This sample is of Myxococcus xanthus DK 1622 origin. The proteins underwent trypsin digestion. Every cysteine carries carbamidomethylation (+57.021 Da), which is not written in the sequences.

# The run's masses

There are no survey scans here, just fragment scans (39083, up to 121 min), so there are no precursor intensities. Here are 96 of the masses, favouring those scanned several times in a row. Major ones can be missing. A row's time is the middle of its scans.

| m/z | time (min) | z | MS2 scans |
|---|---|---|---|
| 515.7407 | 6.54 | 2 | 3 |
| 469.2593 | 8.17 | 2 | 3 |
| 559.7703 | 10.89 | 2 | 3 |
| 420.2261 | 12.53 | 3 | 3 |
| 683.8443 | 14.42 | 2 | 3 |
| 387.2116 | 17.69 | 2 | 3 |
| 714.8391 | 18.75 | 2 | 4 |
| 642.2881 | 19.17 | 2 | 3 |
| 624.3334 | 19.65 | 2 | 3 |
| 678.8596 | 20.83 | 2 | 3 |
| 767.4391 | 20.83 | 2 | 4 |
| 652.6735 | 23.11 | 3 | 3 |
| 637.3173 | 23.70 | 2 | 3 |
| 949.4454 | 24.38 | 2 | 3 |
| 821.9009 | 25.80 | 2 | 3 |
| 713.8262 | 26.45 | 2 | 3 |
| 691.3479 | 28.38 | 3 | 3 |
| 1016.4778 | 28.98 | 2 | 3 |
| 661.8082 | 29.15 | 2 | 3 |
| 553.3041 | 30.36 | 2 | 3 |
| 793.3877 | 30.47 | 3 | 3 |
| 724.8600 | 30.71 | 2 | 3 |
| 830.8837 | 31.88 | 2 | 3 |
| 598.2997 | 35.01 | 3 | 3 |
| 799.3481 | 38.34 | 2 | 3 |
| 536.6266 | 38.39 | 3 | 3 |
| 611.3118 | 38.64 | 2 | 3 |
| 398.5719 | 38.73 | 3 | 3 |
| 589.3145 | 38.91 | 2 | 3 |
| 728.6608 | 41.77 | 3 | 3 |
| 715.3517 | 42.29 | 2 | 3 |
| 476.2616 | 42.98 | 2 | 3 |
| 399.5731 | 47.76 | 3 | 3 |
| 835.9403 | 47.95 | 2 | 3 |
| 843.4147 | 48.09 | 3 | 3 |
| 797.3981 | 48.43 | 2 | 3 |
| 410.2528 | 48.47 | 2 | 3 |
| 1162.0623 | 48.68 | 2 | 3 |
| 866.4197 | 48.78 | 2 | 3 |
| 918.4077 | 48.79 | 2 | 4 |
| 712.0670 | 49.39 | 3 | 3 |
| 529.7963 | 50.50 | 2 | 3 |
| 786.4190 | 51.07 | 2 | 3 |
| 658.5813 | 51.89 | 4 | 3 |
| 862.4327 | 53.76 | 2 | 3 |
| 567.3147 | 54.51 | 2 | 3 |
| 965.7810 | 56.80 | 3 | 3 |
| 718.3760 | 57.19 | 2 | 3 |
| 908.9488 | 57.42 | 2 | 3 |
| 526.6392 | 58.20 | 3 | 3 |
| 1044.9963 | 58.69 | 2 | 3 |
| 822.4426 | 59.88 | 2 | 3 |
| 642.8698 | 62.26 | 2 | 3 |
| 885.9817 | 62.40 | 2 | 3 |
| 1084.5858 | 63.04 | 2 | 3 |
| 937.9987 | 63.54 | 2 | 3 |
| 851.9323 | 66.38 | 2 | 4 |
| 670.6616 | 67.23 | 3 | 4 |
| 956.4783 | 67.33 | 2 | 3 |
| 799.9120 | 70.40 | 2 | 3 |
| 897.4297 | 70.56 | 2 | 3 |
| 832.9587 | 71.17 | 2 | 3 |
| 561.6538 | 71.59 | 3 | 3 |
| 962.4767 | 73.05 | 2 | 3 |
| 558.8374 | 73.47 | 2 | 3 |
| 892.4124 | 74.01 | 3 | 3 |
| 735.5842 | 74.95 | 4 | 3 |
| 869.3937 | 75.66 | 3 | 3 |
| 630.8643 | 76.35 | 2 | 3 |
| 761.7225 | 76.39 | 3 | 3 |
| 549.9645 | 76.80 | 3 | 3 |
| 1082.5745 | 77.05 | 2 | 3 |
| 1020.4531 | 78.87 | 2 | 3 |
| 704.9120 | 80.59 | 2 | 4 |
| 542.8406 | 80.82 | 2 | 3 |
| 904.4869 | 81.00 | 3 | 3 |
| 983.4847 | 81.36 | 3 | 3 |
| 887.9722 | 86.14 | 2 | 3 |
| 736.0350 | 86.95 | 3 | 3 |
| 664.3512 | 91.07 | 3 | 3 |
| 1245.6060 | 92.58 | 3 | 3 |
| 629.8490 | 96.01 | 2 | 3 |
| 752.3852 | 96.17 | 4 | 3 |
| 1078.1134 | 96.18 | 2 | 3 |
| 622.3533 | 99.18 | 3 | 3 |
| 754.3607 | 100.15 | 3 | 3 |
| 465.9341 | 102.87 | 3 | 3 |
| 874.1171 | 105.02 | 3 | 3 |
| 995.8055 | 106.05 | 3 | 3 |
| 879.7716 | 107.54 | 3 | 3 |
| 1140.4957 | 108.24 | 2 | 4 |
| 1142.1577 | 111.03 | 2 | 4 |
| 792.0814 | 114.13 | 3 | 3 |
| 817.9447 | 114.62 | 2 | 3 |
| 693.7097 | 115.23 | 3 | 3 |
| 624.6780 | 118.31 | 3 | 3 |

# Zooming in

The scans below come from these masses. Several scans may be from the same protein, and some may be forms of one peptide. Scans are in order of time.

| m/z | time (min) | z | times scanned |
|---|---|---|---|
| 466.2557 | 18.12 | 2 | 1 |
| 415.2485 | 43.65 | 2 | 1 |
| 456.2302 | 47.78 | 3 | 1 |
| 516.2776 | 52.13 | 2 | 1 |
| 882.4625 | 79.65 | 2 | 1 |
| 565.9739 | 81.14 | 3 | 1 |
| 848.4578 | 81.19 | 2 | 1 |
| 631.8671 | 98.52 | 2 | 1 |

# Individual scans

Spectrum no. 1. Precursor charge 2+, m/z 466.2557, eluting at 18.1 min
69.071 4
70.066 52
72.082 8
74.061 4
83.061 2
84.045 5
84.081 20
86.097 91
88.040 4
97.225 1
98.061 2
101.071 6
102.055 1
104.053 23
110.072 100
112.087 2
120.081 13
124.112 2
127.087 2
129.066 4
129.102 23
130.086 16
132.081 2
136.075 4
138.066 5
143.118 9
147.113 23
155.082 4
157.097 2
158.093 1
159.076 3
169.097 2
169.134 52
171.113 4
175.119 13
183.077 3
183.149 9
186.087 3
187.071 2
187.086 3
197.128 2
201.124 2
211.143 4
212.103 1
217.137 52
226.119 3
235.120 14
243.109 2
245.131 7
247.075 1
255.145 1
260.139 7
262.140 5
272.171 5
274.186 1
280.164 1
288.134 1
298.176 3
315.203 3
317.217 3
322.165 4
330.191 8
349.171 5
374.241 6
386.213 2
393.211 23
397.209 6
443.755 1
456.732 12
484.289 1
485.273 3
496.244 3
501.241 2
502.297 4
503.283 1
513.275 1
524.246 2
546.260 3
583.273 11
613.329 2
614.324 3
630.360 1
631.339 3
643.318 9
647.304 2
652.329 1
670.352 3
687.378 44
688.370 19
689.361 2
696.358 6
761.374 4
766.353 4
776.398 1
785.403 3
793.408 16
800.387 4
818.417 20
Peptide call: IMGQQGGLK - very strong
Assigned peaks:
m/z 147.113: y1 +K
m/z 317.217: y3 +GL
m/z 374.241: y4 +G
m/z 502.297: y5 +Q
m/z 630.360: y6 +Q
m/z 687.378: y7 +G
m/z 818.417: y8 +M
m/z 245.131: b2 +IM
m/z 785.403: b8
m/z 129.102: y1-18
m/z 130.086: y1-17
m/z 485.273: y5-17
m/z 613.329: y6-17
m/z 670.352: y7-17
m/z 217.137: a2
m/z 243.109: internal QGG
m/z 84.045: Q-17 immonium
m/z 84.081: K-17 immonium
m/z 86.097: L/I immonium
m/z 101.071: Q immonium
m/z 104.053: M immonium
Likely also present: HPLSFSDK [z=2] - b2 235.120, y2 262.140, y3 349.171, y5 583.273, y6 696.358, y7 793.408

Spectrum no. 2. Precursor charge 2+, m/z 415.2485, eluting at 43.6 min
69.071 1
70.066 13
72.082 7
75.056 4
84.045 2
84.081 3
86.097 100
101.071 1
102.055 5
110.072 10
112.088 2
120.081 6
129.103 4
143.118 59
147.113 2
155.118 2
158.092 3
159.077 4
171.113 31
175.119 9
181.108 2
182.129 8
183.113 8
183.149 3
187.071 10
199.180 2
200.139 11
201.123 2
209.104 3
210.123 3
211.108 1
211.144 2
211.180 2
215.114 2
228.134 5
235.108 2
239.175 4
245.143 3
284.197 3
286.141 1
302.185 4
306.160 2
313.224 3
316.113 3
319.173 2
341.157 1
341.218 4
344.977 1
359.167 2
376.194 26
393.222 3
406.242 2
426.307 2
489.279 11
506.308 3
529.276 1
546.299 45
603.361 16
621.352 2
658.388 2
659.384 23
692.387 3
Peptide call: GILGLGSGR - very strong
Assigned peaks:
m/z 175.119: y1 +R
m/z 319.173: y3 +SG
m/z 376.194: y4 +G
m/z 489.279: y5 +L
m/z 245.143: y5^2+
m/z 546.299: y6 +G
m/z 659.384: y7 +L
m/z 171.113: b2 +GI
m/z 284.197: b3 +L
m/z 341.218: b4 +G
m/z 158.092: y1-17
m/z 215.114: y2-17
m/z 359.167: y4-17
m/z 529.276: y6-17
m/z 143.118: a2
m/z 313.224: a4
m/z 406.242: parent-18^2+
m/z 228.134: internal GLG
m/z 86.097: L/I immonium
m/z 112.088: R-17 immonium

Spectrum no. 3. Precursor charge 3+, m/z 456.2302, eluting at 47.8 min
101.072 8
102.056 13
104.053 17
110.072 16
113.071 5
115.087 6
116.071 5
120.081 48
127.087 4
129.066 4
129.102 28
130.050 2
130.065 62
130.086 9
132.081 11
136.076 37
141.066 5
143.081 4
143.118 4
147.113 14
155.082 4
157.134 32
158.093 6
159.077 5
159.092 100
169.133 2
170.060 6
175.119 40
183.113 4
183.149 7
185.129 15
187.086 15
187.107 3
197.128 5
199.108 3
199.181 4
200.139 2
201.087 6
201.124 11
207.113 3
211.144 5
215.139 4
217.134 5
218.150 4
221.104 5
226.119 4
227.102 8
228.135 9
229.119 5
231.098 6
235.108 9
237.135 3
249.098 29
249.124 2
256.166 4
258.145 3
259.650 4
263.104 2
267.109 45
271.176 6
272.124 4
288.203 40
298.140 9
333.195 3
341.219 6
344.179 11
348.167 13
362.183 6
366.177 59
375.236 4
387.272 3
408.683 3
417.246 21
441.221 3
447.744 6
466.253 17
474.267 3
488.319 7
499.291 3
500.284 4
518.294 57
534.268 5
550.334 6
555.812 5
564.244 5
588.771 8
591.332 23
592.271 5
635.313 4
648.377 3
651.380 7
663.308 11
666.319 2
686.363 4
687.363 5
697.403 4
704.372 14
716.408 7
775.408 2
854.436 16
Peptide call: EHVPEAWTELR - very strong
Assigned peaks:
m/z 175.119: y1 +R
m/z 288.203: y2 +L
m/z 417.246: y3 +E
m/z 518.294: y4 +T
m/z 259.650: y4^2+
m/z 704.372: y5 +W
m/z 775.408: y6 +A
m/z 267.109: b2 +EH
m/z 366.177: b3 +V
m/z 592.271: b5 +PE
m/z 663.308: b6 +A
m/z 158.093: y1-17
m/z 271.176: y2-17
m/z 500.284: y4-18
m/z 686.363: y5-18
m/z 344.179: y5-17^2+
m/z 249.098: b2-18
m/z 348.167: b3-18
m/z 102.056: a1
m/z 635.313: a6
m/z 169.133: internal VP-28
m/z 197.128: internal VP
m/z 199.108: internal PE-28
m/z 201.087: internal EA
m/z 227.102: internal PE
m/z 231.098: internal TE
m/z 237.135: internal HV
m/z 298.140: internal PEA
m/z 110.072: H immonium
m/z 159.092: W immonium

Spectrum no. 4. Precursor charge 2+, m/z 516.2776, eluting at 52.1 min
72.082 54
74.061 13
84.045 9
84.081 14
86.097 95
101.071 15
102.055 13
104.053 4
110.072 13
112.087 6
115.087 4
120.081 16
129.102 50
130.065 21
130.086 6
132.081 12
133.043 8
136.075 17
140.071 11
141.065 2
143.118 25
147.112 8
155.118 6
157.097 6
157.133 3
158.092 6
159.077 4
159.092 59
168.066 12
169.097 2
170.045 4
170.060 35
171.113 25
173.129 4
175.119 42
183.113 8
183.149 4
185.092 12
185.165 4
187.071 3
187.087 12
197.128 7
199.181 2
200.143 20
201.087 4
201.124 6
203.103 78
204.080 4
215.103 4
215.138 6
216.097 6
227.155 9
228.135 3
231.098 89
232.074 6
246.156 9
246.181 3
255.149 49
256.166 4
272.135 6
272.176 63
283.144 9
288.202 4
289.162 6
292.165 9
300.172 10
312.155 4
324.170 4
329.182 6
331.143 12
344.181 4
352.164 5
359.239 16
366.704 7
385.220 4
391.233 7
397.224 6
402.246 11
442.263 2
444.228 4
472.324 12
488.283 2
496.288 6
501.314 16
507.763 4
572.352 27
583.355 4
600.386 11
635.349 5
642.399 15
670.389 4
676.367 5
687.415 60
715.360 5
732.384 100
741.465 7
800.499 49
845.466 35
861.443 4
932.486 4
Peptide call: WLCAVINR - very strong
Assigned peaks:
m/z 175.119: y1 +R
m/z 289.162: y2 +N
m/z 402.246: y3 +I
m/z 501.314: y4 +V
m/z 572.352: y5 +A
m/z 732.384: y6 +C
m/z 845.466: y7 +L
m/z 300.172: b2 +WL
m/z 158.092: y1-17
m/z 272.135: y2-17
m/z 385.220: y3-17
m/z 715.360: y6-17
m/z 272.176: a2
m/z 507.763: parent-17^2+
m/z 331.143: internal CAV
m/z 444.228: internal LCAV
m/z 72.082: V immonium
m/z 86.097: L/I immonium
m/z 112.087: R-17 immonium
m/z 133.043: C(cam) immonium
m/z 159.092: W immonium
Likely also present: TEISQILAR [z=2] - b2 231.098, y2 246.156, b3 344.181, y3 359.239, y4 472.324, y5 600.386, y6 687.415, y7 800.499

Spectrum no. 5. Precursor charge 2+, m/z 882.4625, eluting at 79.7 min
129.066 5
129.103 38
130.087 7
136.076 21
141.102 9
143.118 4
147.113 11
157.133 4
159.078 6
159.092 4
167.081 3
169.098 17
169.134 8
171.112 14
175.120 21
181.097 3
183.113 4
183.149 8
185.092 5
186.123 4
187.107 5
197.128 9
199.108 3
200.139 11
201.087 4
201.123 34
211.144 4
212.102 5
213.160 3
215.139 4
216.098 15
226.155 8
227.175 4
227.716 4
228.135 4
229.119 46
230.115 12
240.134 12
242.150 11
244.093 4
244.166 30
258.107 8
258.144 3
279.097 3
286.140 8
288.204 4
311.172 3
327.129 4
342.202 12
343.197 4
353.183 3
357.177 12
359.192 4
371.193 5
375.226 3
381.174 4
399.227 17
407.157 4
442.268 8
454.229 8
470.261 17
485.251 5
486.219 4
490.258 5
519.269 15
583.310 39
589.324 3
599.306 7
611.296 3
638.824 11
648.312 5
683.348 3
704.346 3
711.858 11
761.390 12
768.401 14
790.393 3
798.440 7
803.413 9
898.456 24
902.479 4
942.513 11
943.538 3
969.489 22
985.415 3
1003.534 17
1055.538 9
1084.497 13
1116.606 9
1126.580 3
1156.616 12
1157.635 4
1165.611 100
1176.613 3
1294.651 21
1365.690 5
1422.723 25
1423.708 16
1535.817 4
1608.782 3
Peptide call: DLLGAEPVAHLESAWR - very strong
Assigned peaks:
m/z 175.120: y1 +R
m/z 519.269: y4 +SAW
m/z 648.312: y5 +E
m/z 761.390: y6 +L
m/z 898.456: y7 +H
m/z 969.489: y8 +A
m/z 485.251: y8^2+
m/z 1165.611: y10 +PV
m/z 583.310: y10^2+
m/z 1294.651: y11 +E
m/z 1365.690: y12 +A
m/z 683.348: y12^2+
m/z 1422.723: y13 +G
m/z 711.858: y13^2+
m/z 1535.817: y14 +L
m/z 768.401: y14^2+
m/z 229.119: b2 +DL
m/z 342.202: b3 +L
m/z 399.227: b4 +G
m/z 470.261: b5 +A
m/z 599.306: b6 +E
m/z 1003.534: b10
m/z 1116.606: b11 +L
m/z 638.824: y11-18^2+
m/z 201.123: a2
m/z 442.268: a5
m/z 129.066: internal GA
m/z 143.118: internal LG-28
m/z 159.078: internal SA
m/z 169.134: internal PV-28
m/z 171.112: internal LG
m/z 197.128: internal PV
m/z 201.087: internal AE
m/z 227.175: internal LL
m/z 242.150: internal LGA
m/z 258.107: internal GAE
m/z 371.193: internal LGAE
m/z 159.092: W immonium

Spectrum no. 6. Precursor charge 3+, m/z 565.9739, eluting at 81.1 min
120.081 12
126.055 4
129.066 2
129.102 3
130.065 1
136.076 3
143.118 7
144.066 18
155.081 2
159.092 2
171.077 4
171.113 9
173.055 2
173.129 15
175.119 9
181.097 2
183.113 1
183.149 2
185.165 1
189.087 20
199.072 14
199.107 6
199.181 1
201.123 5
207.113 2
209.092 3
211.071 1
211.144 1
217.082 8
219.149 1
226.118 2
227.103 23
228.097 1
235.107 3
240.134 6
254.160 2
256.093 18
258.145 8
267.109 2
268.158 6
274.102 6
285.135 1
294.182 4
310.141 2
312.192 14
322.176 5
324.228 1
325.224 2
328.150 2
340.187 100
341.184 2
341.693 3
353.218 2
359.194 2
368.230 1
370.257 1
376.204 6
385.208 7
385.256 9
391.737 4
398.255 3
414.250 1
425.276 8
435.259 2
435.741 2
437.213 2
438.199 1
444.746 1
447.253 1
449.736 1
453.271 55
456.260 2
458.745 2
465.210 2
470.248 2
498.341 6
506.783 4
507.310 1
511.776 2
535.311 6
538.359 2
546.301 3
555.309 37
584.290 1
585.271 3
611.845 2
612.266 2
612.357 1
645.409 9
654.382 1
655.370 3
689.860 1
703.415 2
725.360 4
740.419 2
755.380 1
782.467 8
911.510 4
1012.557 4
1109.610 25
Peptide call: DTGLSIPTEHFLPIR - very strong
Assigned peaks:
m/z 175.119: y1 +R
m/z 385.256: y3 +PI
m/z 498.341: y4 +L
m/z 645.409: y5 +F
m/z 782.467: y6 +H
m/z 391.737: y6^2+
m/z 911.510: y7 +E
m/z 456.260: y7^2+
m/z 1012.557: y8 +T
m/z 506.783: y8^2+
m/z 1109.610: y9 +P
m/z 555.309: y9^2+
m/z 611.845: y10^2+ +I
m/z 655.370: y11^2+ +S
m/z 740.419: y13^2+ +GL
m/z 217.082: b2 +DT
m/z 274.102: b3 +G
m/z 368.230: y3-17
m/z 447.253: y7-18^2+
m/z 546.301: y9-18^2+
m/z 199.072: b2-18
m/z 256.093: b3-18
m/z 189.087: a2
m/z 240.134: internal GLS-18
m/z 258.145: internal GLS
m/z 294.182: internal IPT-18
m/z 310.141: internal PTE-18
m/z 312.192: internal IPT
m/z 324.228: internal LPI
m/z 328.150: internal PTE
m/z 359.194: internal TGLS
m/z 465.210: internal PTEH
m/z 725.360: internal PTEHFL
m/z 120.081: F immonium

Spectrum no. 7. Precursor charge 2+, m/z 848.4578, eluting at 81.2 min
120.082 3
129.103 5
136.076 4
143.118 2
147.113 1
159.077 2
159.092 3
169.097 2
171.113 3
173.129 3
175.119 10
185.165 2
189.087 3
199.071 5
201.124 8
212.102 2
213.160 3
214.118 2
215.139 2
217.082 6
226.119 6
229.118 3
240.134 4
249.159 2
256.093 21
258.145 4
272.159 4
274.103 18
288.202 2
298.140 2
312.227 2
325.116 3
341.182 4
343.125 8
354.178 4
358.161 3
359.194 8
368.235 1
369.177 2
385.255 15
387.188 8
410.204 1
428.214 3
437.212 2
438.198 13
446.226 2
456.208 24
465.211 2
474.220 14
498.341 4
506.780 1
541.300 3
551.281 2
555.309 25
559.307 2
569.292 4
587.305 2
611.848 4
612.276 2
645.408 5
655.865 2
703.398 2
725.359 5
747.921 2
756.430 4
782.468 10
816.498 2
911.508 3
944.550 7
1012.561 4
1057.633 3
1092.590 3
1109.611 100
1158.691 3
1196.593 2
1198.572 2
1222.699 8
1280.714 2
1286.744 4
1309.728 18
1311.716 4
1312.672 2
Same neutral mass as scan 6, in a different charge state and at about the same time. Recurring here: scan 6's y5, y6, y7, y8, y8^2+, y9, y9^2+ and y10^2+.
Peptide call: DTGLSIPTEHFLPIR - very strong
Assigned peaks:
m/z 175.119: y1 +R
m/z 288.202: y2 +I
m/z 385.255: y3 +P
m/z 498.341: y4 +L
m/z 645.408: y5 +F
m/z 782.468: y6 +H
m/z 911.508: y7 +E
m/z 1012.561: y8 +T
m/z 506.780: y8^2+
m/z 1109.611: y9 +P
m/z 555.309: y9^2+
m/z 1222.699: y10 +I
m/z 611.848: y10^2+
m/z 1309.728: y11 +S
m/z 217.082: b2 +DT
m/z 274.103: b3 +G
m/z 387.188: b4 +L
m/z 474.220: b5 +S
m/z 587.305: b6 +I
m/z 1198.572: b11
m/z 1092.590: y9-17
m/z 703.398: y12-17^2+
m/z 199.071: b2-18
m/z 256.093: b3-18
m/z 369.177: b4-18
m/z 456.208: b5-18
m/z 569.292: b6-18
m/z 189.087: a2
m/z 359.194: a4
m/z 446.226: a5
m/z 559.307: a6
m/z 143.118: internal GL-28
m/z 159.077: internal TG
m/z 171.113: internal GL
m/z 173.129: internal LS-28
m/z 201.124: internal LS
m/z 240.134: internal GLS-18
m/z 258.145: internal GLS
m/z 272.159: internal TGL
m/z 465.211: internal PTEH
m/z 612.276: internal PTEHF
m/z 725.359: internal PTEHFL
m/z 120.082: F immonium

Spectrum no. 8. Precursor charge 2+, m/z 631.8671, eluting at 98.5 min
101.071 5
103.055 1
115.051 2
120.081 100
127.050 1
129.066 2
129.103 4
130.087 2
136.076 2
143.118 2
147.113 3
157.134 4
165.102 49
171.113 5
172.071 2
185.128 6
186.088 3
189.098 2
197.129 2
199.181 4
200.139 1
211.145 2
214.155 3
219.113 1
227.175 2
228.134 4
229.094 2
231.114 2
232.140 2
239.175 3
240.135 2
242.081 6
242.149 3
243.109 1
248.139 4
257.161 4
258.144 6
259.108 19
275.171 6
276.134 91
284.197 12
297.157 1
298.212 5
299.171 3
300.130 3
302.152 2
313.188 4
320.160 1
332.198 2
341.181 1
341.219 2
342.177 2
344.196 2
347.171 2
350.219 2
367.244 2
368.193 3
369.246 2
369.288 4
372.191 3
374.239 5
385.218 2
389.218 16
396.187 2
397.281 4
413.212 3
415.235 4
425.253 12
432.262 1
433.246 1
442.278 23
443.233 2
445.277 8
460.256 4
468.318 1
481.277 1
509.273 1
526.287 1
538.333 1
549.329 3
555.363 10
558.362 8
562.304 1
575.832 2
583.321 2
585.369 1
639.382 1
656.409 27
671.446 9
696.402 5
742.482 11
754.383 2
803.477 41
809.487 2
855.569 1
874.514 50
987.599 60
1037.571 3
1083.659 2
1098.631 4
Peptide call: FQLAFTLPLRG - very strong
Assigned peaks:
m/z 232.140: y2 +RG
m/z 442.278: y4 +PL
m/z 555.363: y5 +L
m/z 656.409: y6 +T
m/z 803.477: y7 +F
m/z 874.514: y8 +A
m/z 987.599: y9 +L
m/z 276.134: b2 +FQ
m/z 389.218: b3 +L
m/z 460.256: b4 +A
m/z 425.253: y4-17
m/z 538.333: y5-17
m/z 639.382: y6-17
m/z 1098.631: y10-17
m/z 549.329: y10-18^2+
m/z 259.108: b2-17
m/z 372.191: b3-17
m/z 443.233: b4-17
m/z 248.139: a2
m/z 432.262: a4
m/z 157.134: internal LA-28
m/z 185.128: internal LA
m/z 211.145: internal LP
m/z 214.155: internal QL-28
m/z 219.113: internal AF
m/z 242.149: internal QL
m/z 302.152: internal AFT-18
m/z 313.188: internal QLA
m/z 320.160: internal AFT
m/z 332.198: internal LAF
m/z 367.244: internal PLR
m/z 433.246: internal LAFT
m/z 101.071: Q immonium
m/z 120.081: F immonium
Likely also present: IGLIGGGQIGGNLALLAVQK [z=3] - y1 147.113, b2 171.113, y2 275.171, b3 284.197, y3 374.239, b4 397.281, y4 445.277, y5 558.362, y6 671.446, b8 696.402, y7 742.482, b9 809.487, y8 855.569, b12 1037.571, y11 1083.659

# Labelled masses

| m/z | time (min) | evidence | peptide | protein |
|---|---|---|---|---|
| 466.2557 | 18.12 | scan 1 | IMGQQGGLK | TssC1 N-terminal domain-containing protein (Q1DG27) |
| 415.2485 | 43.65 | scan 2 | GILGLGSGR | TssC1 N-terminal domain-containing protein (Q1DG27) |
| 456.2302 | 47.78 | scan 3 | EHVPEAWTELR | TssC1 N-terminal domain-containing protein (Q1DG27) |
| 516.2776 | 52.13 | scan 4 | WLCAVINR | TssC1 N-terminal domain-containing protein (Q1DG27) |
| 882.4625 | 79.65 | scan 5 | DLLGAEPVAHLESAWR | TssC1 N-terminal domain-containing protein (Q1DG27) |
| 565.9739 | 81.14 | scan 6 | DTGLSIPTEHFLPIR | TssC1 N-terminal domain-containing protein (Q1DG27) |
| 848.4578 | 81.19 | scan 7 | DTGLSIPTEHFLPIR | TssC1 N-terminal domain-containing protein (Q1DG27) |
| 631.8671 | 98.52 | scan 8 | FQLAFTLPLRG | TssC1 N-terminal domain-containing protein (Q1DG27) |

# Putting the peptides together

- Scans 1, 2, 3, 4, 5, 6, 7 and 8: 7 peptides of TssC1 N-terminal domain-containing protein (MXAN_0113, Q1DG27). These scans cover residues 222-237, 334-344, 351-358, 398-406, 418-432, 441-449 and 550-560 of its 560 residues.